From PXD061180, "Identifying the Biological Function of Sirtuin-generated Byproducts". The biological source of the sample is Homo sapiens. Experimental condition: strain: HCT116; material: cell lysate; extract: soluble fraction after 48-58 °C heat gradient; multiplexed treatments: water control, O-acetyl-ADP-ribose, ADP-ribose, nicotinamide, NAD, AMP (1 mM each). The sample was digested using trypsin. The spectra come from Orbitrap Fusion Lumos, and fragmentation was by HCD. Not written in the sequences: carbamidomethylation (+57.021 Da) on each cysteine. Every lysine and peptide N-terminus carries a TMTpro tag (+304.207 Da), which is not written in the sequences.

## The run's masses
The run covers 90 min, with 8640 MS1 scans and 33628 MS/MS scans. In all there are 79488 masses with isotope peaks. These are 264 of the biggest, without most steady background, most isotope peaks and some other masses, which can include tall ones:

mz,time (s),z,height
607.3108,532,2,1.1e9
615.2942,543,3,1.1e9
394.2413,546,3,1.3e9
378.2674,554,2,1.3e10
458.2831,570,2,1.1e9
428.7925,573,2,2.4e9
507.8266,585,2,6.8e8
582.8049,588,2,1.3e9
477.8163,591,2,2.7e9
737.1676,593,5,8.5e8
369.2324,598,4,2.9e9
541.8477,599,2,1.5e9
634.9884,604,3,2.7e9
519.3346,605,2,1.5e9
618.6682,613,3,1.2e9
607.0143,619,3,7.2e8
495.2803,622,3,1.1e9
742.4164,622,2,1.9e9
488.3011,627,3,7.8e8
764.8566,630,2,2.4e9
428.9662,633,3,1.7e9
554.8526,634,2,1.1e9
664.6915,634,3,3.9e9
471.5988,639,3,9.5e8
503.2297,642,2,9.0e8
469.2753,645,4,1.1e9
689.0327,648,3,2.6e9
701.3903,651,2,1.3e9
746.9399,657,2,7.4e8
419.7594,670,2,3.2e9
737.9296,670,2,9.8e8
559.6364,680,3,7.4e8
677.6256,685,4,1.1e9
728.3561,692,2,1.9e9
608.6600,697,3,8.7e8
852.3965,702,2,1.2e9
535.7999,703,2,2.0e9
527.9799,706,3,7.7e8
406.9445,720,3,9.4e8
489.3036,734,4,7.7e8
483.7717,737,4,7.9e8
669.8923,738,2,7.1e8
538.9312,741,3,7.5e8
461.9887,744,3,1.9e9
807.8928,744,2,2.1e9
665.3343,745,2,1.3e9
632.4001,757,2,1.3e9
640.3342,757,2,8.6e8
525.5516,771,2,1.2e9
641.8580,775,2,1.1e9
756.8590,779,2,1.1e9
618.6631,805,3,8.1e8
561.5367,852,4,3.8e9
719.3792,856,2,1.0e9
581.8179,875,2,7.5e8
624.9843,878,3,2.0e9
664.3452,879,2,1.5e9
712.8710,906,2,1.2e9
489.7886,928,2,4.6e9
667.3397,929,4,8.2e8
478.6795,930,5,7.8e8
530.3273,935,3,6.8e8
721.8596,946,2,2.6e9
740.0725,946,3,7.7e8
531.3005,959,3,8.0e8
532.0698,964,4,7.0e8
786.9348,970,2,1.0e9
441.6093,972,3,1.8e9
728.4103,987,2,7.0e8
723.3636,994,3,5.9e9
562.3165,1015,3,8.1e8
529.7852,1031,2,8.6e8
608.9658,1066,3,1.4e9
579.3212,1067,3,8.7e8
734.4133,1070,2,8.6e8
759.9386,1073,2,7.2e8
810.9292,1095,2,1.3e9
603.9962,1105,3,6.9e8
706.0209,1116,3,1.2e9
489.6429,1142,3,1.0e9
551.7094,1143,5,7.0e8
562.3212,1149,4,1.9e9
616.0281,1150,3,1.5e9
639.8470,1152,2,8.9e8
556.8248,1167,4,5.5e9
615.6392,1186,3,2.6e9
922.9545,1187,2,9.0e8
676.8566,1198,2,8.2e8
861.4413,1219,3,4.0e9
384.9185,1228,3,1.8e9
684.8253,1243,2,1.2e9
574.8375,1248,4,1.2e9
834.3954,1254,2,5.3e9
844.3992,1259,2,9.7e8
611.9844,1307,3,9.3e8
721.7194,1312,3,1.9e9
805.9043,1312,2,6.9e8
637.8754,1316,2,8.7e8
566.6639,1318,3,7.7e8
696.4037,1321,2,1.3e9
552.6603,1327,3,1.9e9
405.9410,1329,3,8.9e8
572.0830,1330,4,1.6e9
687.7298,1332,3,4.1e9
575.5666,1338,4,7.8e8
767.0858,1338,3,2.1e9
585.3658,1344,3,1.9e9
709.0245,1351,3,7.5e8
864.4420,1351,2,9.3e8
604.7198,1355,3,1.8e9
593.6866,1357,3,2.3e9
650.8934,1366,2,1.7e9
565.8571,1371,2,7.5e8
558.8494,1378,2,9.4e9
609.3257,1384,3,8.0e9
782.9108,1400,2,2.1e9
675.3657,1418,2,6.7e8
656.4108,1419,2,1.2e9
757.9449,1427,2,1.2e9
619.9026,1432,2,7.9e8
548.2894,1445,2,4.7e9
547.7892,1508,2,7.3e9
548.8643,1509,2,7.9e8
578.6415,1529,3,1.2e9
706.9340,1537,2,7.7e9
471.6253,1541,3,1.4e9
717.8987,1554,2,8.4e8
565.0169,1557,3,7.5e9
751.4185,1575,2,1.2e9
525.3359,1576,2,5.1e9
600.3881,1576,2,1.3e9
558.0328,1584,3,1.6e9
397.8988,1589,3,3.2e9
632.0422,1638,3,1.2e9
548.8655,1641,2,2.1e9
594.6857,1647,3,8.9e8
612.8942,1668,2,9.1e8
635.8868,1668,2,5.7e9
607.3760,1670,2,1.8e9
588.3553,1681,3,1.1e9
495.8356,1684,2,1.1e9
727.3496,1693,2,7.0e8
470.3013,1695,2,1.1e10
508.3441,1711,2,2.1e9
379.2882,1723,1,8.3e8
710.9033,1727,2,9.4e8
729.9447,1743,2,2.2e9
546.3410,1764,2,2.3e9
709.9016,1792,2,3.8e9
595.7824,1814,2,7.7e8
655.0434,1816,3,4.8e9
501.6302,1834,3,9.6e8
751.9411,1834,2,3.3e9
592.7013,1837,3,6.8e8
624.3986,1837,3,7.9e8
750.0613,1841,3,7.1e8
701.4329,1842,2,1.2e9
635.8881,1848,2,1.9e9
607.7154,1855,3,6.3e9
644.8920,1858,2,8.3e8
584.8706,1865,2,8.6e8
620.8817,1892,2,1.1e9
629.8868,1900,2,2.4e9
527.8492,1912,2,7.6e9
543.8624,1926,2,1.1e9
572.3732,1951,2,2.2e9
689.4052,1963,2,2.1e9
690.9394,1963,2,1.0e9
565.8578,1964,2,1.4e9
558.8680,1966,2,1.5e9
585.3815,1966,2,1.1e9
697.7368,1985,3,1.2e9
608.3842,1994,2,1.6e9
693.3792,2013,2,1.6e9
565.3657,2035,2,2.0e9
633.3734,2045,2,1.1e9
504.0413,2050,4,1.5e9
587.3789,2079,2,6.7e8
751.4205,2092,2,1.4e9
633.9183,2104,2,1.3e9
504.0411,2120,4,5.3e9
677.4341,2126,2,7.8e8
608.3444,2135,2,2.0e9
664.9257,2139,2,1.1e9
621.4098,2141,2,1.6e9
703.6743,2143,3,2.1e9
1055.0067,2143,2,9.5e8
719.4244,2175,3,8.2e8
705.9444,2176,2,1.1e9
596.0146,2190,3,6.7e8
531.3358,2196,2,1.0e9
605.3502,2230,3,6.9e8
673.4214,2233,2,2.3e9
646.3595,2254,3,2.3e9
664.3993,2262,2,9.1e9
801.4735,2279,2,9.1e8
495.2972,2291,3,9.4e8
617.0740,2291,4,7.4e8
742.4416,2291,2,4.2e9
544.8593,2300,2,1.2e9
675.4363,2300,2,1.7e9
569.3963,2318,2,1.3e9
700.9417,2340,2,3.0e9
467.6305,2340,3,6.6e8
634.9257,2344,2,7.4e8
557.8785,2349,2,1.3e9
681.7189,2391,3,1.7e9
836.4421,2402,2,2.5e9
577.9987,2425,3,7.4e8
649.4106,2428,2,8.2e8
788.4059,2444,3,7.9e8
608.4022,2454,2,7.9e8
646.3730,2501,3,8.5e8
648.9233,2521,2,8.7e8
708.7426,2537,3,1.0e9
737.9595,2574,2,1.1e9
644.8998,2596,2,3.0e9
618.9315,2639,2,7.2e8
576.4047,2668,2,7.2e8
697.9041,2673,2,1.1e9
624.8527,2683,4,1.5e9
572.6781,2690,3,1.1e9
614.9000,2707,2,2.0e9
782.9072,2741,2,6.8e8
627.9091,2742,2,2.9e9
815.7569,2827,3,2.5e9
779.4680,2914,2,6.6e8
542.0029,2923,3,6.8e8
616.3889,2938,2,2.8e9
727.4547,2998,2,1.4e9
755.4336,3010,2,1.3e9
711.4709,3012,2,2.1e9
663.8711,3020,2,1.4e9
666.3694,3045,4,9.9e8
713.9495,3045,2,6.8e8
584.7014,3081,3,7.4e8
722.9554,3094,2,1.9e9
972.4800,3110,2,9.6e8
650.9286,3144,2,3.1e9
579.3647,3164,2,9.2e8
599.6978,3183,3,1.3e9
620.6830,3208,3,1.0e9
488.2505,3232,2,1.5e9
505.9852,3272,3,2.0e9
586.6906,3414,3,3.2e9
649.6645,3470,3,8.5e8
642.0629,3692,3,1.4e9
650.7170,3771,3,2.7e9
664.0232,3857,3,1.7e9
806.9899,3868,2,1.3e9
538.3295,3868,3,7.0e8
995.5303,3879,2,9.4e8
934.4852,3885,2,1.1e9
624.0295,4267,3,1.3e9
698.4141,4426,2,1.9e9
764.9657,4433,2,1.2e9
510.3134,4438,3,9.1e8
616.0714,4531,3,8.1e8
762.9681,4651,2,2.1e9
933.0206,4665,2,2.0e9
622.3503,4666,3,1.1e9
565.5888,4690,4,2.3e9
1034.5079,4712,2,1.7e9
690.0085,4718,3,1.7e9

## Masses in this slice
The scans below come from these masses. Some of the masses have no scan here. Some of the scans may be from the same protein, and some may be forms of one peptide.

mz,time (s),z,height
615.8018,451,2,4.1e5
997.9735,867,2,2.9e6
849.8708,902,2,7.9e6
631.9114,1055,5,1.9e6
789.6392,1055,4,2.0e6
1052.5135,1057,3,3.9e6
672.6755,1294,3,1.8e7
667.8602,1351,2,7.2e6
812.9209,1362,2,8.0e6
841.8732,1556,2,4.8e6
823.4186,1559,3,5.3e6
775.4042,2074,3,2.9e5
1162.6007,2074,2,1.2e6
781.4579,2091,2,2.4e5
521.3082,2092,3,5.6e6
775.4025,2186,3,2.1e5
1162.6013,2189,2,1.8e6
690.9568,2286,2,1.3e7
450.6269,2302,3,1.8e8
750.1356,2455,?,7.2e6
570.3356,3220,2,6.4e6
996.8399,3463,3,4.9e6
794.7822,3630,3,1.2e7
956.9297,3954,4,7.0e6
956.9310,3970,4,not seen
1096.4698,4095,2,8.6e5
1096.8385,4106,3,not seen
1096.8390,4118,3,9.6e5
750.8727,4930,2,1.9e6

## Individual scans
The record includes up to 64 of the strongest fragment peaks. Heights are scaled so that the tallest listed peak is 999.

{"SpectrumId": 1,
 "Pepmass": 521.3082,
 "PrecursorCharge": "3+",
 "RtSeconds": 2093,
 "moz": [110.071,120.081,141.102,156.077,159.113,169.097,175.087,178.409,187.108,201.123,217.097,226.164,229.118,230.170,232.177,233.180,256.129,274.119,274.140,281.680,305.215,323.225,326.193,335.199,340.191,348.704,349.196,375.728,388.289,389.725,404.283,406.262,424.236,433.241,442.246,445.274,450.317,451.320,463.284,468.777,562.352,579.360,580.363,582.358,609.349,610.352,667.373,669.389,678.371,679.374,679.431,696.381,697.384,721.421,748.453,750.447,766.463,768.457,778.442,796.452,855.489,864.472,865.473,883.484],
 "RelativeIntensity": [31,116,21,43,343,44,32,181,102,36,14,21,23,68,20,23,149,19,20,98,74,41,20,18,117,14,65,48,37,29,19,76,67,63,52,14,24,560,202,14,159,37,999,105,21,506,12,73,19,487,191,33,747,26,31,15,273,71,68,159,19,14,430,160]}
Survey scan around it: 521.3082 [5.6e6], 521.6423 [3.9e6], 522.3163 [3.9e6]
Assignment: TGFSVSVEK - very high
Source protein: Pericentriolar material 1 protein (PCM1, Q15154)
Marked peaks:
* 451.320 = y1
* 226.164 = y1++
* 580.363 = y2
* 679.431 = y3
* 766.463 = y4
* 406.262 = b1
* 463.284 = b2
* 610.352 = b3
* 697.384 = b4
* 796.452 = b5
* 883.484 = b6
* 562.352 = y2-H2O
* 281.680 = y2-H2O++
* 748.453 = y4-H2O
* 445.274 = b2-H2O
* 679.374 = b4-H2O
* 778.442 = b5-H2O
* 865.473 = b6-H2O
* 582.358 = a3
* 669.389 = a4
* 768.457 = a5
* 855.489 = a6
* 159.113 = internal-SV-CO
* 169.097 = internal-SV-H2O
* 187.108 = internal-SV
* 201.123 = internal-VE-CO
* 229.118 = internal-VE
* 256.129 = internal-SVS-H2O
* 274.140 = internal-SVS
* 120.081 = imm(F)
* 305.215 = intact tag

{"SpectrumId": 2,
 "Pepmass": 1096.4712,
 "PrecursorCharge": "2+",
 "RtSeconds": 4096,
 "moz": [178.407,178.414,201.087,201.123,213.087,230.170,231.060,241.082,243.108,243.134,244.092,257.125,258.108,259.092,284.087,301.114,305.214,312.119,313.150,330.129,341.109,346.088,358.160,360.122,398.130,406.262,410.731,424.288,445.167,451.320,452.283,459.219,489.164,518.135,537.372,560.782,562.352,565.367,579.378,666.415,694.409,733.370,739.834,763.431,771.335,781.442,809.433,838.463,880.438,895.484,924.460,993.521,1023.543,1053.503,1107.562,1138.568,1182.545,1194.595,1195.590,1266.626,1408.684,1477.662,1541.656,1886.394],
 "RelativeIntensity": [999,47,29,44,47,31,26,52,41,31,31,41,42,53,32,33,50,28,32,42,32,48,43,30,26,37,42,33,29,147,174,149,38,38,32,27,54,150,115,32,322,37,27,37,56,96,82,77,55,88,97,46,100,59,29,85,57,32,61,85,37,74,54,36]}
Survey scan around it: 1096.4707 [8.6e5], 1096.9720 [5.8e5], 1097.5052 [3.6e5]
Assignment: TPDDFLNSVDEM(ox)DTGDT - moderate
Source protein: Transcriptional coactivator YAP1 (YAP1, P46937), if the peptide is right
Marked peaks:
* 406.262 = b1
* 733.370 = b4
* 880.438 = b5
* 993.521 = b6
* 1107.562 = b7
* 1194.595 = b8
* 1408.684 = b10
* 305.214 = intact tag

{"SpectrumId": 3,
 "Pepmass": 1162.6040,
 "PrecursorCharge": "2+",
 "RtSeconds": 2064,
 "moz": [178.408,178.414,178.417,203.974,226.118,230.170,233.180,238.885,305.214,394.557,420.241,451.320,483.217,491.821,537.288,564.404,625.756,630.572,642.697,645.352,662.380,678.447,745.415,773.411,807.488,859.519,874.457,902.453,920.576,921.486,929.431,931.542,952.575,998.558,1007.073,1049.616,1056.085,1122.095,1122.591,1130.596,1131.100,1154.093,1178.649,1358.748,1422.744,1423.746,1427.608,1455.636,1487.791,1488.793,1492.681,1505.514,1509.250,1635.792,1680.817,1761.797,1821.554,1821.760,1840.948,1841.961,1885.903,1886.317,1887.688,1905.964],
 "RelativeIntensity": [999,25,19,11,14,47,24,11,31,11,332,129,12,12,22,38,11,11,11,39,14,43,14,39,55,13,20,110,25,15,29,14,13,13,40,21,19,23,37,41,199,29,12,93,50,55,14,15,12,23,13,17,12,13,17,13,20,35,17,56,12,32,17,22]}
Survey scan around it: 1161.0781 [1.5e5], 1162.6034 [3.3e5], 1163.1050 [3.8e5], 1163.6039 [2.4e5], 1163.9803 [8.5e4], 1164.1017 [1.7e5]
Assignment: DPQQEPM(ox)EEIENLK - very high
Source protein: Pericentriolar material 1 protein (PCM1, Q15154)
Marked peaks:
* 451.320 = y1
* 564.404 = y2
* 678.447 = y3
* 807.488 = y4
* 920.576 = y5
* 1049.616 = y6
* 1178.649 = y7
* 1422.744 = y9
* 420.241 = b1
* 645.352 = b3
* 773.411 = b4
* 902.453 = b5
* 1358.748 = y9-CH4SO
* 1487.791 = y10-CH4SO
* 1840.948 = y13-CH4SO
* 745.415 = a4
* 874.457 = a5
* 1130.596 = prec-CH4SO++
* 1154.093 = prec-NH3++
* 483.217 = internal-PQQE
* 305.214 = intact tag
* 1423.746 = y9 13C

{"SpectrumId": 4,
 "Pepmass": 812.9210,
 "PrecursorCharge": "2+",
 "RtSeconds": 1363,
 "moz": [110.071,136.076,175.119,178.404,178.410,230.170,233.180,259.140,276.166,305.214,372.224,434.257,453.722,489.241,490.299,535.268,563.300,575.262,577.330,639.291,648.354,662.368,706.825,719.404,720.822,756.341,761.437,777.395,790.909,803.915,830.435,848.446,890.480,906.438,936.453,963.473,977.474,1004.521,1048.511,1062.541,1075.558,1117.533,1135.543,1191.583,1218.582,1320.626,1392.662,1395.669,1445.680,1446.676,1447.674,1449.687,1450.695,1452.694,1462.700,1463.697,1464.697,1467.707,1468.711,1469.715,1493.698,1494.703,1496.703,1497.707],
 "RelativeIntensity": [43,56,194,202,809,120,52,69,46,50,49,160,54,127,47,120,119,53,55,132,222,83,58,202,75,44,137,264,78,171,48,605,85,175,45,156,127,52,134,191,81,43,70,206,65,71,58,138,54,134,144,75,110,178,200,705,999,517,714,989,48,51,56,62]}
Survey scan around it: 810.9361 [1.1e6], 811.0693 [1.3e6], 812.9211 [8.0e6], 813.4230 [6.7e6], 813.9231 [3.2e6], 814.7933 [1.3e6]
Assignment: EEVDEAASTLTR - very high
Source protein: F-box only protein 4 (FBXO4, Q9UKT5)
Marked peaks:
* 175.119 = y1
* 276.166 = y2
* 490.299 = y4
* 577.330 = y5
* 719.404 = y7
* 848.446 = y8
* 963.473 = y9
* 1062.541 = y10
* 1191.583 = y11
* 434.257 = b1
* 563.300 = b2
* 662.368 = b3
* 777.395 = b4
* 906.438 = b5
* 977.474 = b6
* 1048.511 = b7
* 1135.543 = b8
* 259.140 = y2-NH3
* 372.224 = y3-NH3
* 830.435 = y8-H2O
* 1117.533 = b8-H2O
* 1218.582 = b9-H2O
* 803.915 = prec-H2O++
* 305.214 = intact tag

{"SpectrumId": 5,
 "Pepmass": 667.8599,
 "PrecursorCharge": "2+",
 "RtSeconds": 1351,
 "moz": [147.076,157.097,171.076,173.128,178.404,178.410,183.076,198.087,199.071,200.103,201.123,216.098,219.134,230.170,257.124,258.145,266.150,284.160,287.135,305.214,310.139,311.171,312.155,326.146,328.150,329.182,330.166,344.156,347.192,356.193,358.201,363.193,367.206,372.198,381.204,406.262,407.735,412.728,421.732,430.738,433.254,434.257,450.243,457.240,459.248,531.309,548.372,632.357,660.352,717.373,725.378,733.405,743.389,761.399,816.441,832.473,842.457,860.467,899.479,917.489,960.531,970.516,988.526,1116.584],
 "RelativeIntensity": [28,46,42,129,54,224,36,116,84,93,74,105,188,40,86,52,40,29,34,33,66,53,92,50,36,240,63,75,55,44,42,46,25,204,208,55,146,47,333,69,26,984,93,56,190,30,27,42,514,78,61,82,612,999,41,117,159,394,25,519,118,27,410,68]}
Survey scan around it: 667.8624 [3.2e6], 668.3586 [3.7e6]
Assignment: EPETVGAQSI - very high
Source protein: Pericentriolar material 1 protein (PCM1, Q15154)
Marked peaks:
* 219.134 = y2
* 347.192 = y3
* 434.257 = b1
* 531.309 = b2
* 660.352 = b3
* 761.399 = b4
* 860.467 = b5
* 917.489 = b6
* 988.526 = b7
* 1116.584 = b8
* 201.123 = y2-H2O
* 329.182 = y3-H2O
* 330.166 = y3-NH3
* 457.240 = y5-H2O
* 743.389 = b4-H2O
* 842.457 = b5-H2O
* 899.479 = b6-H2O
* 970.516 = b7-H2O
* 406.262 = a1
* 632.357 = a3
* 733.405 = a4
* 832.473 = a5
* 960.531 = a7
* 157.097 = internal-VG
* 198.087 = internal-QS-H2O
* 200.103 = internal-AQ
* 216.098 = internal-QS
* 257.124 = internal-GAQ
* 258.145 = internal-TVG
* 287.135 = internal-AQS
* 310.139 = internal-PET-H2O
* 328.150 = internal-PET
* 344.156 = internal-GAQS
* 356.193 = internal-VGAQ
* 305.214 = intact tag

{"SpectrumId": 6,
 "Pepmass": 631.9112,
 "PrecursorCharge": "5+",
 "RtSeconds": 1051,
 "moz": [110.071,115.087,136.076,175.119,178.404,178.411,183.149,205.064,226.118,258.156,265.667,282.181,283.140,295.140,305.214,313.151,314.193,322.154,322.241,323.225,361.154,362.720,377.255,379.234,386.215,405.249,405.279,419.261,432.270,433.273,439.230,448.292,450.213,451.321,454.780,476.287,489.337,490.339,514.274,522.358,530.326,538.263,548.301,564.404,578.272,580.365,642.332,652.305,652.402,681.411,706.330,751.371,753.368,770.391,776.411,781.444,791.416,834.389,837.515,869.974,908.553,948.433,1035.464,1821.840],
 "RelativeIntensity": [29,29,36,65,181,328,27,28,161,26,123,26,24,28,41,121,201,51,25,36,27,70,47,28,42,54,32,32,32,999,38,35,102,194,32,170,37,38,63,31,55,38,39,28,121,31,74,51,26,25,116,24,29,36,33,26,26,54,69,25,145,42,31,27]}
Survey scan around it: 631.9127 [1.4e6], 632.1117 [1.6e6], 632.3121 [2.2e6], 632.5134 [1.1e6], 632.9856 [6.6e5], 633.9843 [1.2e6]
Assignment: QPPPLAPQSPQGGVM(ox)GGSNSNQQQQM(ox)R - high
Source protein: Transcriptional coactivator YAP1 (YAP1, P46937)
Marked peaks:
* 175.119 = y1
* 322.154 = y2
* 450.213 = y3
* 578.272 = y4
* 706.330 = y5
* 834.389 = y6
* 948.433 = y7
* 1035.464 = y8
* 433.273 = b1
* 530.326 = b2
* 837.515 = b5
* 908.553 = b6
* 258.156 = y2-CH4SO
* 386.215 = y3-CH4SO
* 514.274 = y4-CH4SO
* 642.332 = y5-CH4SO
* 770.391 = y6-CH4SO
* 405.279 = a1
* 282.181 = internal-PLA
* 283.140 = internal-PQG
* 295.140 = internal-PQS-H2O
* 313.151 = internal-PQS
* 361.154 = internal-GGVM(ox)
* 379.234 = internal-PPLA
* 405.249 = internal-PPPL
* 439.230 = internal-PQGGV
* 476.287 = internal-PPPLA
* 538.263 = internal-PQSPQ
* 305.214 = intact tag

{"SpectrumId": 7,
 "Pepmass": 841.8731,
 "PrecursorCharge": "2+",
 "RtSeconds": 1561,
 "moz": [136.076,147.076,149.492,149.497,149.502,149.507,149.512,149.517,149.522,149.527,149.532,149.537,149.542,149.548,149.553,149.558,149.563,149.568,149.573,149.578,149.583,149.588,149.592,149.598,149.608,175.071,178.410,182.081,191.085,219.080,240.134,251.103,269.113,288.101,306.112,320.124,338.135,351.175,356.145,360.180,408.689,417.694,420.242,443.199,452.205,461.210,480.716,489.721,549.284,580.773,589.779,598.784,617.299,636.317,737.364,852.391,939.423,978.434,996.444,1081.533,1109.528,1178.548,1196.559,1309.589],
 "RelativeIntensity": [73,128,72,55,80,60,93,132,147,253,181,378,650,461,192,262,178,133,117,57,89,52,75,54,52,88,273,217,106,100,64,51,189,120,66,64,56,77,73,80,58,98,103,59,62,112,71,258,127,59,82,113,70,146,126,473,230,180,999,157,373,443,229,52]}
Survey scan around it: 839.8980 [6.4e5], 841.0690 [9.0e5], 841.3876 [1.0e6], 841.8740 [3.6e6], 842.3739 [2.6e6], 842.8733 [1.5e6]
Assignment: DESTDSGLSMSSY - very high
Source protein: Transcriptional coactivator YAP1 (YAP1, P46937)
Marked peaks:
* 182.081 = y1
* 269.113 = y2
* 356.145 = y3
* 420.242 = b1
* 549.284 = b2
* 636.317 = b3
* 737.364 = b4
* 852.391 = b5
* 939.423 = b6
* 996.444 = b7
* 1109.528 = b8
* 1196.559 = b9
* 251.103 = y2-H2O
* 338.135 = y3-H2O
* 978.434 = b7-H2O
* 1178.548 = b9-H2O
* 1309.589 = b10-H2O
* 1081.533 = a8
* 147.076 = internal-SS-CO
* 175.071 = internal-SS
* 191.085 = internal-SM-CO
* 219.080 = internal-SM
* 288.101 = internal-SMS-H2O
* 306.112 = internal-SMS
* 136.076 = imm(Y)

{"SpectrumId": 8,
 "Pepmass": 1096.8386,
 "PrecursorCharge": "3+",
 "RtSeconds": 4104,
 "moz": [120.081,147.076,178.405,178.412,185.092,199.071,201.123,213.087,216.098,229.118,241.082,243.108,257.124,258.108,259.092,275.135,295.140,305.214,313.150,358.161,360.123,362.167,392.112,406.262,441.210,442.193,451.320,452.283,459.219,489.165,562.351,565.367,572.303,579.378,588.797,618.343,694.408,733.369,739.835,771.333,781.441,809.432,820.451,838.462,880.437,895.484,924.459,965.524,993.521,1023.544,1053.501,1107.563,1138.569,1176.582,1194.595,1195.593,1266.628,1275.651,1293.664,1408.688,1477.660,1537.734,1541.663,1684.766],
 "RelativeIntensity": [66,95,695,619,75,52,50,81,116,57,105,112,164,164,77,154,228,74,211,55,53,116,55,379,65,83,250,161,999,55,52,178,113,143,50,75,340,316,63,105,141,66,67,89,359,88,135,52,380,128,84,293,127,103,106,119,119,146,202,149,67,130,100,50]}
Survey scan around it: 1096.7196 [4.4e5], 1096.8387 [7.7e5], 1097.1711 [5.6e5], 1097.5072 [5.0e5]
Assignment: TPDDFLNSVDEM(ox)DTGDTINQSTLPSQQ - very high
Source protein: Transcriptional coactivator YAP1 (YAP1, P46937)
Marked peaks:
* 147.076 = y1
* 275.135 = y2
* 362.167 = y3
* 459.219 = y4
* 572.303 = y5
* 406.262 = b1
* 618.343 = b3
* 733.369 = b4
* 880.437 = b5
* 993.521 = b6
* 1107.563 = b7
* 1194.595 = b8
* 1293.664 = b9
* 1408.688 = b10
* 1537.734 = b11
* 1684.766 = b12
* 257.124 = y2-H2O
* 258.108 = y2-NH3
* 441.210 = y4-H2O
* 442.193 = y4-NH3
* 1176.582 = b8-H2O
* 1275.651 = b9-H2O
* 965.524 = a6
* 185.092 = internal-PS
* 213.087 = internal-PD
* 216.098 = internal-QS
* 243.108 = internal-NQ
* 295.140 = internal-PSQ-H2O
* 313.150 = internal-PSQ
* 392.112 = internal-DEM(ox)
* 120.081 = imm(F)
* 305.214 = intact tag
* 1195.593 = b8 13C

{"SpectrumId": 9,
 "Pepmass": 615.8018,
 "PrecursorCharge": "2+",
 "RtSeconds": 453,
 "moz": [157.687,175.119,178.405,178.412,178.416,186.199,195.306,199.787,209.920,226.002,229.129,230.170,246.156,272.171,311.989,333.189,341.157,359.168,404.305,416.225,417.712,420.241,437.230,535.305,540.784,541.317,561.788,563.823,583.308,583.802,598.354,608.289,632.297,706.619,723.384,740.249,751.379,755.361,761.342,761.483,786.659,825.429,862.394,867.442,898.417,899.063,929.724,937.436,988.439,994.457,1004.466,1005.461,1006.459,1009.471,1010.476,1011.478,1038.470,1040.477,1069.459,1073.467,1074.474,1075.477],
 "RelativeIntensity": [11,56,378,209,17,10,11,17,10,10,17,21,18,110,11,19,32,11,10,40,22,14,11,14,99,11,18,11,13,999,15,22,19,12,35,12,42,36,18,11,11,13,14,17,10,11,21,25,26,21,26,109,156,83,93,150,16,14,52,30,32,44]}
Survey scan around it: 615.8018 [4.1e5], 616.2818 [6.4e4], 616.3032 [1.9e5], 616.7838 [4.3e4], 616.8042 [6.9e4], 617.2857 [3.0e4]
Assignment: TESEM(ox)SAR - high
Source protein: Ankyrin repeat and LEM domain-containing protein 2 (ANKLE2, Q86XL3)
Marked peaks:
* 175.119 = y1
* 246.156 = y2
* 333.189 = y3
* 535.305 = b2
* 751.379 = b4
* 898.417 = b5
* 229.129 = y2-NH3
* 416.225 = y4-CH4SO
* 632.297 = y6-CH4SO
* 761.342 = y7-CH4SO
* 1038.470 = b7-H2O
* 723.384 = a4
* 583.802 = prec-CH4SO++

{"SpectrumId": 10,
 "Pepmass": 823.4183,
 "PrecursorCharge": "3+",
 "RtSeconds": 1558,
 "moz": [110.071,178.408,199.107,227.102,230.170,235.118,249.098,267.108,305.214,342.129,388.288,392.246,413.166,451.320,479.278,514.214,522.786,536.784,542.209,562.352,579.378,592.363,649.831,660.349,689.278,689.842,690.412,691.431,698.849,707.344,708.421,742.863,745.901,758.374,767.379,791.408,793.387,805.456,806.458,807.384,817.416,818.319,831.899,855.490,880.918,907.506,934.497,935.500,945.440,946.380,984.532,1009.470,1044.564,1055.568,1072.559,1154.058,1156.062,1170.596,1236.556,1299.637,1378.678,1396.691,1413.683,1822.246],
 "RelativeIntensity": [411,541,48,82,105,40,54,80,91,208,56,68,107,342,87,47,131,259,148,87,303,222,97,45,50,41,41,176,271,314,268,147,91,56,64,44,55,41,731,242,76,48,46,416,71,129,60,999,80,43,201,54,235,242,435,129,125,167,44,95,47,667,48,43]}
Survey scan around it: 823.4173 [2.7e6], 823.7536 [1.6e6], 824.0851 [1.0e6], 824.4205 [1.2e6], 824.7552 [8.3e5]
Assignment: SSLVDEHPEDAEFEQK - very high
Source protein: Pericentriolar material 1 protein (PCM1, Q15154)
Marked peaks:
* 451.320 = y1
* 579.378 = y2
* 708.421 = y3
* 855.490 = y4
* 984.532 = y5
* 1055.568 = y6
* 1170.596 = y7
* 1299.637 = y8
* 1396.691 = y9
* 698.849 = y9++
* 767.379 = y10++
* 831.899 = y11++
* 392.246 = b1
* 479.278 = b2
* 592.363 = b3
* 691.431 = b4
* 806.458 = b5
* 935.500 = b6
* 1072.559 = b7
* 536.784 = b7++
* 649.831 = b9++
* 1413.683 = b10
* 707.344 = b10++
* 742.863 = b11++
* 807.384 = b12++
* 880.918 = b13++
* 945.440 = b14++
* 1009.470 = b15++
* 562.352 = y2-NH3
* 690.412 = y3-H2O
* 1378.678 = y9-H2O
* 689.842 = y9-H2O++
* 758.374 = y10-H2O++
* 907.506 = a6
* 1044.564 = a7
* 817.416 = prec-H2O+++
* 199.107 = internal-PE-CO
* 227.102 = internal-PE
* 235.118 = internal-HP
* 249.098 = internal-EH-H2O
* 267.108 = internal-EH
* 342.129 = internal-PED
* 413.166 = internal-PEDA
* 542.209 = internal-PEDAE
* 689.278 = internal-PEDAEF
* 110.071 = imm(H)
* 305.214 = intact tag

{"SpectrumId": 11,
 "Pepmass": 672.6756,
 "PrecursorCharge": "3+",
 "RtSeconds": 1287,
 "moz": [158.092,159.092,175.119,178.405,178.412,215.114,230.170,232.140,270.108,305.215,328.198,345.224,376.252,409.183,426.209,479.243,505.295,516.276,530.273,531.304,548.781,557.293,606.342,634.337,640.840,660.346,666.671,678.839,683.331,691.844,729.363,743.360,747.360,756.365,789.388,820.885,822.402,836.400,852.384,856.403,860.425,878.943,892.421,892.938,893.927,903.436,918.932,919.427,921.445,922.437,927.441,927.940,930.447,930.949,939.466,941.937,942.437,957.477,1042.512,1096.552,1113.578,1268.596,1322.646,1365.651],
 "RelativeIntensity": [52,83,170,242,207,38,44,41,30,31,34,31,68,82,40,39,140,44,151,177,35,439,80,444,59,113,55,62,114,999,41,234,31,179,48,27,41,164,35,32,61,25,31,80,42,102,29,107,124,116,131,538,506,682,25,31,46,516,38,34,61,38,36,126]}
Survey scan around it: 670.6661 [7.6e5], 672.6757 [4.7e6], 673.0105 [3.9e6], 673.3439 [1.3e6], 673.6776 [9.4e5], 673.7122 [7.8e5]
Assignment: AEEPGDRPAEEWLGR - very high
Source protein: Vesicle transport protein SFT2C (SFT2D3, Q587I9)
Marked peaks:
* 175.119 = y1
* 232.140 = y2
* 345.224 = y3
* 531.304 = y4
* 660.346 = y5
* 789.388 = y6
* 860.425 = y7
* 957.477 = y8
* 479.243 = y8++
* 1113.578 = y9
* 557.293 = y9++
* 691.844 = y12++
* 756.365 = y13++
* 820.885 = y14++
* 376.252 = b1
* 505.295 = b2
* 634.337 = b3
* 903.436 = b6
* 530.273 = b7++
* 678.839 = b10++
* 743.360 = b11++
* 836.400 = b12++
* 892.938 = b13++
* 921.445 = b14++
* 158.092 = y1-NH3
* 215.114 = y2-NH3
* 328.198 = y3-NH3
* 939.466 = y8-H2O
* 1096.552 = y9-NH3
* 548.781 = y9-NH3++
* 1268.596 = y11-NH3
* 1365.651 = y12-NH3
* 683.331 = y12-NH3++
* 747.360 = y13-H2O++
* 1042.512 = b7-NH3
* 606.342 = a3
* 666.671 = prec-H2O+++
* 270.108 = internal-PGD
* 426.209 = internal-PGDR
* 159.092 = imm(W)
* 305.215 = intact tag

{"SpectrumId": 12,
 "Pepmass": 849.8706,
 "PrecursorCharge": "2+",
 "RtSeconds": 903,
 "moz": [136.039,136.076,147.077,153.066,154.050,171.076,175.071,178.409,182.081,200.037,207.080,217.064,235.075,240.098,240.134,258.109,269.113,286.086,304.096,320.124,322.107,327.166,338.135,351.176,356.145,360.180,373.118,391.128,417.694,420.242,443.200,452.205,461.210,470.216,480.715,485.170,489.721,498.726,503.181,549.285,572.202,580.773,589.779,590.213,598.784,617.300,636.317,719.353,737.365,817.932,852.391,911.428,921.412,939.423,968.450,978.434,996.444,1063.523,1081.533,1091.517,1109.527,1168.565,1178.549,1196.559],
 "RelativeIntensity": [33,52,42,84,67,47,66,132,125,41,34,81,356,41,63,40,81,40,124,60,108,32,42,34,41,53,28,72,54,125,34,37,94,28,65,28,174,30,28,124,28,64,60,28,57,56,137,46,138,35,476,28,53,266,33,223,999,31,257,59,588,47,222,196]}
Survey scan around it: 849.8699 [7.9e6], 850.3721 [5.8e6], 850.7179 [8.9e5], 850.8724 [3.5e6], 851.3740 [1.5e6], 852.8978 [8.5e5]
Against scan 7, the neutral mass is about 15.99 Da heavier. Recurring here: that scan's b5, b6, b7, b8, b9, y1, y2 and y3.
Assignment: DESTDSGLSM(ox)SSY - very high
Source protein: Transcriptional coactivator YAP1 (YAP1, P46937)
Marked peaks:
* 182.081 = y1
* 269.113 = y2
* 356.145 = y3
* 503.181 = y4
* 590.213 = y5
* 420.242 = b1
* 549.285 = b2
* 636.317 = b3
* 737.365 = b4
* 852.391 = b5
* 939.423 = b6
* 996.444 = b7
* 1109.527 = b8
* 1196.559 = b9
* 338.135 = y3-H2O
* 485.170 = y4-H2O
* 572.202 = y5-H2O
* 719.353 = b4-H2O
* 921.412 = b6-H2O
* 978.434 = b7-H2O
* 1091.517 = b8-H2O
* 1178.549 = b9-H2O
* 911.428 = a6
* 968.450 = a7
* 1081.533 = a8
* 1168.565 = a9
* 147.077 = internal-SS-CO
* 175.071 = internal-SS
* 207.080 = internal-SM(ox)-CO
* 217.064 = internal-SM(ox)-H2O
* 235.075 = internal-SM(ox)
* 304.096 = internal-SM(ox)S-H2O
* 322.107 = internal-SM(ox)S
* 136.076 = imm(Y)

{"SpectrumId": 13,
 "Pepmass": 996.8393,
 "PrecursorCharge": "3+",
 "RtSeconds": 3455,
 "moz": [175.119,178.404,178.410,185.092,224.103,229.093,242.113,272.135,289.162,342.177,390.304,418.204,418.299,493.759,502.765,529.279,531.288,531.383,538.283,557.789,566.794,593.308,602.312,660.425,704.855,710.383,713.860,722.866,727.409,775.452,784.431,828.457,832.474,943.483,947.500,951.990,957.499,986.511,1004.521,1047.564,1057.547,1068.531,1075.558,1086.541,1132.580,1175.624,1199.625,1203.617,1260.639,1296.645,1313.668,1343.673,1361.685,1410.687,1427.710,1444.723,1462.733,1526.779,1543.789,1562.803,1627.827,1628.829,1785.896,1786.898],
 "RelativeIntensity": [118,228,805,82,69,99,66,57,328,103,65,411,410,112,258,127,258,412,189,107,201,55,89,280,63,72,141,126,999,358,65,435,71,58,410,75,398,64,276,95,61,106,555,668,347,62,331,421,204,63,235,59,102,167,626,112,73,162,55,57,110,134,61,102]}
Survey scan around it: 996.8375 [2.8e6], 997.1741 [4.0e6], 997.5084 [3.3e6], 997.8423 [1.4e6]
Assignment: IIEDGDGAGAGTTVNNLEETPVIENR - very high
Source protein: Pericentriolar material 1 protein (PCM1, Q15154)
Marked peaks:
* 175.119 = y1
* 289.162 = y2
* 418.204 = y3
* 531.288 = y4
* 727.409 = y6
* 828.457 = y7
* 957.499 = y8
* 1086.541 = y9
* 1199.625 = y10
* 1313.668 = y11
* 1427.710 = y12
* 1526.779 = y13
* 1627.827 = y14
* 1785.896 = y16
* 418.299 = b1
* 531.383 = b2
* 660.425 = b3
* 775.452 = b4
* 832.474 = b5
* 947.500 = b6
* 1004.521 = b7
* 1075.558 = b8
* 1132.580 = b9
* 1203.617 = b10
* 1260.639 = b11
* 1361.685 = b12
* 1462.733 = b13
* 272.135 = y2-NH3
* 710.383 = y6-NH3
* 1068.531 = y9-H2O
* 1296.645 = y11-NH3
* 1410.687 = y12-NH3
* 986.511 = b7-H2O
* 1057.547 = b8-H2O
* 1343.673 = b12-H2O
* 1444.723 = b13-H2O
* 1543.789 = b14-H2O
* 390.304 = a1
* 1047.564 = a8
* 1175.624 = a10
* 229.093 = internal-NN
* 342.177 = internal-NNL
* 1628.829 = y14 13C
* 1786.898 = y16 13C

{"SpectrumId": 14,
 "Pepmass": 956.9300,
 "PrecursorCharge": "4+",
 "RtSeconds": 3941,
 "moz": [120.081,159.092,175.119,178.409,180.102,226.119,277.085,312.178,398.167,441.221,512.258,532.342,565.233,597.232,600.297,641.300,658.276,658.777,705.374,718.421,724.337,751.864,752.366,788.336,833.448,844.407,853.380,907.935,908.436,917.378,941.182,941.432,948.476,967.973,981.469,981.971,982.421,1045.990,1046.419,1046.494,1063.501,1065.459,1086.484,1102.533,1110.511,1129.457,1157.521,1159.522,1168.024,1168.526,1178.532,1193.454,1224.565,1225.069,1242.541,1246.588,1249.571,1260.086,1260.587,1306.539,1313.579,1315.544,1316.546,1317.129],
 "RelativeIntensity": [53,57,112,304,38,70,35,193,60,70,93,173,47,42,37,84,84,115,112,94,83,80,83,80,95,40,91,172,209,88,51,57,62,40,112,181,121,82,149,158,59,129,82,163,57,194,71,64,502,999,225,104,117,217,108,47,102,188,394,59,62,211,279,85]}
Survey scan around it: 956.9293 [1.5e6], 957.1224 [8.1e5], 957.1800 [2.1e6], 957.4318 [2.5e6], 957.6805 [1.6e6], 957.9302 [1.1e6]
Assignment: GGLWDDDDAPRPSQFEEDLALM(ox)EEM(ox)EAEHR - very high
Source protein: DNA polymerase delta catalytic subunit (POLD1, P28340)
Marked peaks:
* 175.119 = y1
* 312.178 = y2
* 441.221 = y3
* 512.258 = y4
* 641.300 = y5
* 788.336 = y6
* 917.378 = y7
* 1046.419 = y8
* 1193.454 = y9
* 597.232 = y9++
* 1306.539 = y10
* 532.342 = b3
* 718.421 = b4
* 833.448 = b5
* 948.476 = b6
* 1063.501 = b7
* 1178.532 = b8
* 1249.571 = b9
* 751.864 = b11++
* 907.935 = b14++
* 981.469 = b15++
* 1045.990 = b16++
* 1110.511 = b17++
* 1168.024 = b18++
* 1224.565 = b19++
* 1260.086 = b20++
* 724.337 = y6-CH4SO
* 853.380 = y7-CH4SO
* 982.421 = y8-CH4SO
* 1129.457 = y9-CH4SO
* 565.233 = y9-CH4SO++
* 1242.541 = y10-CH4SO
* 1313.579 = y11-CH4SO
* 1159.522 = b18-NH3++
* 120.081 = imm(F)
* 159.092 = imm(W)
* 752.366 = b11++ 13C
* 908.436 = b14++ 13C
* 981.971 = b15++ 13C
* 1046.494 = b16++ 13C
* 1168.526 = b18++ 13C
* 1225.069 = b19++ 13C
* 1260.587 = b20++ 13C

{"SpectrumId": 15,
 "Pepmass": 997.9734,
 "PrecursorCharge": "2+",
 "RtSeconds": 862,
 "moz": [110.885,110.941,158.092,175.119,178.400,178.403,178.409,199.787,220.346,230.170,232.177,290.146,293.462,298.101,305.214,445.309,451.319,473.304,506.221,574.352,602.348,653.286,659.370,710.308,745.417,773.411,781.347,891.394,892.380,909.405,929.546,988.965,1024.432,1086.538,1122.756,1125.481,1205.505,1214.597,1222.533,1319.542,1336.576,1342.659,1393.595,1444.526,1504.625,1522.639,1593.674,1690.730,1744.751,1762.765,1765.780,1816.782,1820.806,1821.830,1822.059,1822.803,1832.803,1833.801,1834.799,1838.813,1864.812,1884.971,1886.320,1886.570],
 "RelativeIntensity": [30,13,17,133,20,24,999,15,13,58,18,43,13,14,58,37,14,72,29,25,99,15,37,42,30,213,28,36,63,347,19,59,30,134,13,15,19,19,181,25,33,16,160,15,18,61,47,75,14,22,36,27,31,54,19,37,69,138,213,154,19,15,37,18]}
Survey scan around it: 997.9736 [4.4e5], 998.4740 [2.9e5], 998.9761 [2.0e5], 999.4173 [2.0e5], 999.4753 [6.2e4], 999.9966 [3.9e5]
Assignment: PAEGNPTDQAGFSEDR - very high
Source protein: Ankyrin repeat and LEM domain-containing protein 2 (ANKLE2, Q86XL3)
Marked peaks:
* 175.119 = y1
* 290.146 = y2
* 506.221 = y4
* 653.286 = y5
* 710.308 = y6
* 781.347 = y7
* 909.405 = y8
* 1024.432 = y9
* 1125.481 = y10
* 1222.533 = y11
* 1336.576 = y12
* 1393.595 = y13
* 1522.639 = y14
* 1593.674 = y15
* 473.304 = b2
* 602.348 = b3
* 659.370 = b4
* 773.411 = b5
* 1086.538 = b8
* 1214.597 = b9
* 1342.659 = b11
* 158.092 = y1-NH3
* 891.394 = y8-H2O
* 892.380 = y8-NH3
* 1205.505 = y11-NH3
* 1319.542 = y12-NH3
* 1504.625 = y14-H2O
* 445.309 = a2
* 574.352 = a3
* 745.417 = a5
* 988.965 = prec-H2O++
* 305.214 = intact tag

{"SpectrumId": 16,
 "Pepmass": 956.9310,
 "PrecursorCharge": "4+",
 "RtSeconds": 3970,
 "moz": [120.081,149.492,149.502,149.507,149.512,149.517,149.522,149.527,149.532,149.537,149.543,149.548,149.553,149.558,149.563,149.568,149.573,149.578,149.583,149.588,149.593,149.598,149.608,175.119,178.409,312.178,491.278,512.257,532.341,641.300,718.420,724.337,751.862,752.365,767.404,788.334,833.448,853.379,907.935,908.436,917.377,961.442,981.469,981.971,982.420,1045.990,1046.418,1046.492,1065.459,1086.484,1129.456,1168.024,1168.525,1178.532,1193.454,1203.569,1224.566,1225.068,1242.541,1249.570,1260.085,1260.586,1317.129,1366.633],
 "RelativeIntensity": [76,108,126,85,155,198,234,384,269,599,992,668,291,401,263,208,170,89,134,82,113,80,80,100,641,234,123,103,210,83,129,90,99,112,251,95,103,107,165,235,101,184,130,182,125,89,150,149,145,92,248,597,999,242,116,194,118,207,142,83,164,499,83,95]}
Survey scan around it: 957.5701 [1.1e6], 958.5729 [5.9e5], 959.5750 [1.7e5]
Same precursor as scan 14 and at about the same time. Recurring here: scan 14's y1, y2, y4, y5, y6, y7, y8 and y9.
Assignment: GGLWDDDDAPRPSQFEEDLALM(ox)EEM(ox)EAEHR - very high
Source protein: DNA polymerase delta catalytic subunit (POLD1, P28340)
Marked peaks:
* 175.119 = y1
* 312.178 = y2
* 512.257 = y4
* 641.300 = y5
* 788.334 = y6
* 917.377 = y7
* 1046.418 = y8
* 1193.454 = y9
* 532.341 = b3
* 718.420 = b4
* 833.448 = b5
* 1178.532 = b8
* 1249.570 = b9
* 751.862 = b11++
* 907.935 = b14++
* 981.469 = b15++
* 1045.990 = b16++
* 1168.024 = b18++
* 1224.566 = b19++
* 1260.085 = b20++
* 724.337 = y6-CH4SO
* 853.379 = y7-CH4SO
* 982.420 = y8-CH4SO
* 1129.456 = y9-CH4SO
* 1242.541 = y10-CH4SO
* 120.081 = imm(F)
* 752.365 = b11++ 13C
* 908.436 = b14++ 13C
* 981.971 = b15++ 13C
* 1046.492 = b16++ 13C
* 1168.525 = b18++ 13C
* 1225.068 = b19++ 13C

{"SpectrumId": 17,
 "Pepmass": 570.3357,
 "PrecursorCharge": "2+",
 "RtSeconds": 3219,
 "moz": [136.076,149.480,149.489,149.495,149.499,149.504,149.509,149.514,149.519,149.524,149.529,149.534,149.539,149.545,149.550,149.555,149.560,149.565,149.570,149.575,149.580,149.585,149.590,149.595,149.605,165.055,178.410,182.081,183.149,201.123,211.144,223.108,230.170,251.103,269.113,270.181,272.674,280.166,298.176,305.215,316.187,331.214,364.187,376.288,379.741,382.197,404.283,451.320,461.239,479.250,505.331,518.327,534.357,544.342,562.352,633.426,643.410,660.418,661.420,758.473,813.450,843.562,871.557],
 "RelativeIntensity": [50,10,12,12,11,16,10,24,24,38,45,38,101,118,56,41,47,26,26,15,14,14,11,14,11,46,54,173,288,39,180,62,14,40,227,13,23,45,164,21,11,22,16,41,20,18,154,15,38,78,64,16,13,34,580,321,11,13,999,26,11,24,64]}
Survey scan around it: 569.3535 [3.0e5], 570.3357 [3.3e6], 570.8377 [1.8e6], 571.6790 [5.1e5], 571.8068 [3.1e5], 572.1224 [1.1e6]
Assignment: VTGVPLSY - very high
Source protein: DNA polymerase delta catalytic subunit (POLD1, P28340)
Marked peaks:
* 182.081 = y1
* 269.113 = y2
* 382.197 = y3
* 479.250 = y4
* 404.283 = b1
* 505.331 = b2
* 562.352 = b3
* 661.420 = b4
* 758.473 = b5
* 871.557 = b6
* 251.103 = y2-H2O
* 364.187 = y3-H2O
* 461.239 = y4-H2O
* 544.342 = b3-H2O
* 643.410 = b4-H2O
* 376.288 = a1
* 534.357 = a3
* 633.426 = a4
* 843.562 = a6
* 183.149 = internal-PL-CO
* 201.123 = internal-LS
* 211.144 = internal-PL
* 280.166 = internal-PLS-H2O
* 298.176 = internal-PLS
* 136.076 = imm(Y)
* 305.215 = intact tag

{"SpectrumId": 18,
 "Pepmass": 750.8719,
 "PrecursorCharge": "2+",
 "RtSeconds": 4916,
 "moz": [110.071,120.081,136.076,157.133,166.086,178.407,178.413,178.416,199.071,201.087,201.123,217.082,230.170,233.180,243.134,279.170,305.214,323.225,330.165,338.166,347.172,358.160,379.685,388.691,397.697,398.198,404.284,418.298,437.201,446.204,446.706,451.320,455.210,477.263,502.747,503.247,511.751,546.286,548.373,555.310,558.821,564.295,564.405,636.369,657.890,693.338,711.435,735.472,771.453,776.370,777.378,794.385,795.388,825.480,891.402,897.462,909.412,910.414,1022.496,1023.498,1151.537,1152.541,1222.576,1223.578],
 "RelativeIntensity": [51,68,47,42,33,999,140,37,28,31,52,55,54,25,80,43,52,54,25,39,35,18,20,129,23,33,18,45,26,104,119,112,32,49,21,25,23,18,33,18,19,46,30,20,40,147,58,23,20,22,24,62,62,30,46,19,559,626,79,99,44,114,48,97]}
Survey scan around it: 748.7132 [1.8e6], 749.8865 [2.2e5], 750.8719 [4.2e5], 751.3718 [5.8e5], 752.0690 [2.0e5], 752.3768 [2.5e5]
Assignment: GDSETDLEALF - very high
Source protein: Transcriptional coactivator YAP1 (YAP1, P46937)
Marked peaks:
* 166.086 = y1
* 279.170 = y2
* 477.263 = b2
* 564.295 = b3
* 693.338 = b4
* 794.385 = b5
* 909.412 = b6
* 1022.496 = b7
* 1151.537 = b8
* 1222.576 = b9
* 546.286 = b3-H2O
* 776.370 = b5-H2O
* 891.402 = b6-H2O
* 330.165 = internal-TDL
* 358.160 = internal-DLE
* 120.081 = imm(F)
* 305.214 = intact tag
* 795.388 = b5 13C
* 910.414 = b6 13C
* 1023.498 = b7 13C

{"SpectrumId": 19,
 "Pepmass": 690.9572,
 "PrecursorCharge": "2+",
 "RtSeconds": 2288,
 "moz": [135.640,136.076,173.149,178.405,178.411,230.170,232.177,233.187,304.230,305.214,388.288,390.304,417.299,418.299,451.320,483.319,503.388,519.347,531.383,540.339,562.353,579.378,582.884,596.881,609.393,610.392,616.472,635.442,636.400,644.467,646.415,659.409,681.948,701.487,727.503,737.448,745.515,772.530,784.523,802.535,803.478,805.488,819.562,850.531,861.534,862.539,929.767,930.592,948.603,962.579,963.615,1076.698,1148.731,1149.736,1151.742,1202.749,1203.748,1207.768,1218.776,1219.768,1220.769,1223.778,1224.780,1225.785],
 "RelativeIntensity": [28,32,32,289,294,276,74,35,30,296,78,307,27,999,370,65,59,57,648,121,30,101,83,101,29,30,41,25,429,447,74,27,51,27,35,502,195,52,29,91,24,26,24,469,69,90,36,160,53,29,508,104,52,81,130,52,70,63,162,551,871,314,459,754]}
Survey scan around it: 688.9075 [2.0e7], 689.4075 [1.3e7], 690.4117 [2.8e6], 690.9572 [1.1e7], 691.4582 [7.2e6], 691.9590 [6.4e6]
Assignment: IILTGQK - very high
Source protein: Deubiquitinating protein VCPIP1 (VCPIP1, Q96JH7)
Marked peaks:
* 451.320 = y1
* 579.378 = y2
* 636.400 = y3
* 737.448 = y4
* 850.531 = y5
* 963.615 = y6
* 418.299 = b1
* 531.383 = b2
* 644.467 = b3
* 745.515 = b4
* 802.535 = b5
* 930.592 = b6
* 562.353 = y2-NH3
* 727.503 = b4-H2O
* 784.523 = b5-H2O
* 390.304 = a1
* 503.388 = a2
* 616.472 = a3
* 681.948 = prec-H2O++
* 305.214 = intact tag

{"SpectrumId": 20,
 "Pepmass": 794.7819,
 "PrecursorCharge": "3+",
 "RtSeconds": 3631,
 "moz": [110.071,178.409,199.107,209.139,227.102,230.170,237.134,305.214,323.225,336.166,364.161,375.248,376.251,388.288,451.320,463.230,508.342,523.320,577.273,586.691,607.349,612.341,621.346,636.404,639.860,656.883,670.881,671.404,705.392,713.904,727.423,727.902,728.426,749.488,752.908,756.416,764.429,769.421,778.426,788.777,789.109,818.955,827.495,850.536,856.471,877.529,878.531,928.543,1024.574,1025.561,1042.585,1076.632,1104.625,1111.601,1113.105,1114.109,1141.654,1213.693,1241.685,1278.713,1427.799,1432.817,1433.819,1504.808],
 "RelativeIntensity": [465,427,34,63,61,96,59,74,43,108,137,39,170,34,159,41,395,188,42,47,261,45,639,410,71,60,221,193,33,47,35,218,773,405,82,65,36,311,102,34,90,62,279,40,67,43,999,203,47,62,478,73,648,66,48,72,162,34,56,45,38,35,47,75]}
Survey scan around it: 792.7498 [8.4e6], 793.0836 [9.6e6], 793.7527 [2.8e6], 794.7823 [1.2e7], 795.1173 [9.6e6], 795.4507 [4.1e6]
Assignment: AFLIEPEHVNTVGYGK - very high
Source protein: Deubiquitinating protein VCPIP1 (VCPIP1, Q96JH7)
Marked peaks:
* 451.320 = y1
* 508.342 = y2
* 671.404 = y3
* 728.426 = y4
* 827.495 = y5
* 928.543 = y6
* 1042.585 = y7
* 1141.654 = y8
* 1278.713 = y9
* 639.860 = y9++
* 1504.808 = y11
* 752.908 = y11++
* 376.251 = b1
* 523.320 = b2
* 636.404 = b3
* 749.488 = b4
* 878.531 = b5
* 1104.625 = b7
* 1241.685 = b8
* 621.346 = b8++
* 670.881 = b9++
* 727.902 = b10++
* 778.426 = b11++
* 856.471 = b13++
* 1024.574 = y7-H2O
* 1025.561 = y7-NH3
* 612.341 = b8-H2O++
* 769.421 = b11-H2O++
* 818.955 = b12-H2O++
* 850.536 = a5
* 1076.632 = a7
* 1213.693 = a8
* 788.777 = prec-H2O+++
* 789.109 = prec-NH3+++
* 199.107 = internal-EP-CO
* 209.139 = internal-HV-CO
* 227.102 = internal-EP
* 237.134 = internal-HV
* 364.161 = internal-PEH
* 463.230 = internal-PEHV
* 577.273 = internal-PEHVN
* 110.071 = imm(H)
* 305.214 = intact tag

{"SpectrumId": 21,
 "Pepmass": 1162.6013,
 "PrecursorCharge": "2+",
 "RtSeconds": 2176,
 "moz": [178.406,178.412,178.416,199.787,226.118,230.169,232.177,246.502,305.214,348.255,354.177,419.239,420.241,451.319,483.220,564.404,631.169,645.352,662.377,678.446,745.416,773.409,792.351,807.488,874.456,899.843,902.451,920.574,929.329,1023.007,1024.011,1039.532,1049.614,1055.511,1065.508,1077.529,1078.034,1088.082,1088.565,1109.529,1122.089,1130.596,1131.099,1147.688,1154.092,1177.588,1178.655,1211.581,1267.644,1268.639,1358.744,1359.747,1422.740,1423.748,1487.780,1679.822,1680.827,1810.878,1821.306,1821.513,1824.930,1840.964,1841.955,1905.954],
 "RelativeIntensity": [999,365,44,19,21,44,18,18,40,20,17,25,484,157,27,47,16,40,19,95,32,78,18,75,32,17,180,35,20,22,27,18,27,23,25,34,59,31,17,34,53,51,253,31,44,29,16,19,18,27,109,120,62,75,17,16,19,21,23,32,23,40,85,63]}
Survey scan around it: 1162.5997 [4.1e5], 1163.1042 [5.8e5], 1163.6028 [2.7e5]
The same precursor as scan 3, but 2 min later. The peaks in common include scan 3's y1, y2, y3, y4, y5, y6, y7 and y9.
Assignment: DPQQEPM(ox)EEIENLK - very high
Source protein: Pericentriolar material 1 protein (PCM1, Q15154)
Marked peaks:
* 451.319 = y1
* 564.404 = y2
* 678.446 = y3
* 807.488 = y4
* 920.574 = y5
* 1049.614 = y6
* 1178.655 = y7
* 1422.740 = y9
* 420.241 = b1
* 645.352 = b3
* 773.409 = b4
* 902.451 = b5
* 1358.744 = y9-CH4SO
* 1487.780 = y10-CH4SO
* 1840.964 = y13-CH4SO
* 1211.581 = b8-CH4SO
* 745.416 = a4
* 874.456 = a5
* 1130.596 = prec-CH4SO++
* 1154.092 = prec-NH3++
* 354.177 = internal-PQQ
* 483.220 = internal-PQQE
* 305.214 = intact tag
* 1359.747 = y9-CH4SO 13C
* 1423.748 = y9 13C
* 1841.955 = y13-CH4SO 13C

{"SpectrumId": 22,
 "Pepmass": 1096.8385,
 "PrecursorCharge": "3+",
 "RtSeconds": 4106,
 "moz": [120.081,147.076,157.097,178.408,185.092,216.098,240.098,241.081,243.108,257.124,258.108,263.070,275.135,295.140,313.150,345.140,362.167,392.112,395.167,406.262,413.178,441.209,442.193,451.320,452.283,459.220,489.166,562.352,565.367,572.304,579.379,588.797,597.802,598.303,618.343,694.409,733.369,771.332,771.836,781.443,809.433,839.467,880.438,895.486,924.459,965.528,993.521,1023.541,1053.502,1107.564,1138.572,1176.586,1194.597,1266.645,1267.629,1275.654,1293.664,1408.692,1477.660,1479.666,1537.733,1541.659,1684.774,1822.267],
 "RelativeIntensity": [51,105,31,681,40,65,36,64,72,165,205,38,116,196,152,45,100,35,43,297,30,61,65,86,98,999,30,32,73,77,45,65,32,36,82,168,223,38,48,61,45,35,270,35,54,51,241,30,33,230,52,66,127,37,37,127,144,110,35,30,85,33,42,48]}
Same precursor as scan 8 and at about the same time. The peaks in common include that scan's b10, b11, b12, y1, y2, y3, y4 and y5.
Assignment: TPDDFLNSVDEM(ox)DTGDTINQSTLPSQQ - very high
Source protein: Transcriptional coactivator YAP1 (YAP1, P46937)
Marked peaks:
* 147.076 = y1
* 275.135 = y2
* 362.167 = y3
* 459.220 = y4
* 572.304 = y5
* 406.262 = b1
* 618.343 = b3
* 733.369 = b4
* 880.438 = b5
* 993.521 = b6
* 1107.564 = b7
* 1194.597 = b8
* 1293.664 = b9
* 1408.692 = b10
* 1537.733 = b11
* 1684.774 = b12
* 257.124 = y2-H2O
* 258.108 = y2-NH3
* 345.140 = y3-NH3
* 441.209 = y4-H2O
* 442.193 = y4-NH3
* 1176.586 = b8-H2O
* 1275.654 = b9-H2O
* 965.528 = a6
* 157.097 = internal-PS-CO
* 185.092 = internal-PS
* 216.098 = internal-QS
* 243.108 = internal-NQ
* 263.070 = internal-M(ox)D
* 295.140 = internal-PSQ-H2O
* 313.150 = internal-PSQ
* 392.112 = internal-DEM(ox)
* 120.081 = imm(F)

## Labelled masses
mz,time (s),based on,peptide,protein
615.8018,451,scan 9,TESEM(ox)SAR,ANKLE2
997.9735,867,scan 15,PAEGNPTDQAGFSEDR,ANKLE2
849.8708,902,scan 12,DESTDSGLSM(ox)SSY,YAP1
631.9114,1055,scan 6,QPPPLAPQSPQGGVM(ox)GGSNSNQQQQM(ox)R,YAP1
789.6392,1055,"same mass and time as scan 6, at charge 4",QPPPLAPQSPQGGVM(ox)GGSNSNQQQQM(ox)R,YAP1
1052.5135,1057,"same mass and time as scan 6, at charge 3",QPPPLAPQSPQGGVM(ox)GGSNSNQQQQM(ox)R,YAP1
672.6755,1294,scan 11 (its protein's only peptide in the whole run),AEEPGDRPAEEWLGR,SFT2D3 (rests on one peptide)
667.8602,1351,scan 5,EPETVGAQSI,PCM1
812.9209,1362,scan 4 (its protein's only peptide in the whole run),EEVDEAASTLTR,FBXO4 (rests on one peptide)
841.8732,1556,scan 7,DESTDSGLSMSSY,YAP1
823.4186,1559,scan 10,SSLVDEHPEDAEFEQK,PCM1
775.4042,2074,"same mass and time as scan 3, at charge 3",DPQQEPM(ox)EEIENLK,PCM1
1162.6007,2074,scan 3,DPQQEPM(ox)EEIENLK,PCM1
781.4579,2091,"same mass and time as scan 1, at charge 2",TGFSVSVEK,PCM1
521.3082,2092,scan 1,TGFSVSVEK,PCM1
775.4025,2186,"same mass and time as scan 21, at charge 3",DPQQEPM(ox)EEIENLK,PCM1
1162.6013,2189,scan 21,DPQQEPM(ox)EEIENLK,PCM1
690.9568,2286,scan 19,IILTGQK,VCPIP1
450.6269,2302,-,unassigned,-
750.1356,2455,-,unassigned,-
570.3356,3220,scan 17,VTGVPLSY,POLD1
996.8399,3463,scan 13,IIEDGDGAGAGTTVNNLEETPVIENR,PCM1
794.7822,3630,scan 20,AFLIEPEHVNTVGYGK,VCPIP1
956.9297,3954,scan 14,GGLWDDDDAPRPSQFEEDLALM(ox)EEM(ox)EAEHR,POLD1
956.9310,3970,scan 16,GGLWDDDDAPRPSQFEEDLALM(ox)EEM(ox)EAEHR,POLD1
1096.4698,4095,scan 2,TPDDFLNSVDEM(ox)DTGDT (uncertain),"YAP1, if the peptide is right"
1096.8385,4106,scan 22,TPDDFLNSVDEM(ox)DTGDTINQSTLPSQQ,YAP1
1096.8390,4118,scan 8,TPDDFLNSVDEM(ox)DTGDTINQSTLPSQQ,YAP1
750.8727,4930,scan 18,GDSETDLEALF,YAP1

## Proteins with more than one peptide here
- Scans 1, 3, 5, 10, 13 and 21: 5 peptides of Pericentriolar material 1 protein (PCM1, Q15154). These scans cover residues 264-277, 643-658, 1226-1234, 1546-1571 and 2015-2024 of its 2024 residues.
- Scans 6, 7, 8, 12, 18 and 22: 4 peptides of Transcriptional coactivator YAP1 (YAP1, P46937). These scans cover residues 59-69, 281-307, 395-407 and 412-438 of its 504 residues. Scan 2 may belong here too.
- Scans 9 and 15: 2 peptides of Ankyrin repeat and LEM domain-containing protein 2 (ANKLE2, Q86XL3). These scans cover residues 140-155 and 790-797 of its 938 residues.
- Scans 14, 16 and 17: 2 peptides of DNA polymerase delta catalytic subunit (POLD1, P28340). These scans cover residues 20-49 and 538-545 of its 1107 residues.
- Scans 19 and 20: 2 peptides of Deubiquitinating protein VCPIP1 (VCPIP1, Q96JH7). These scans cover residues 167-182 and 692-698 of its 1222 residues.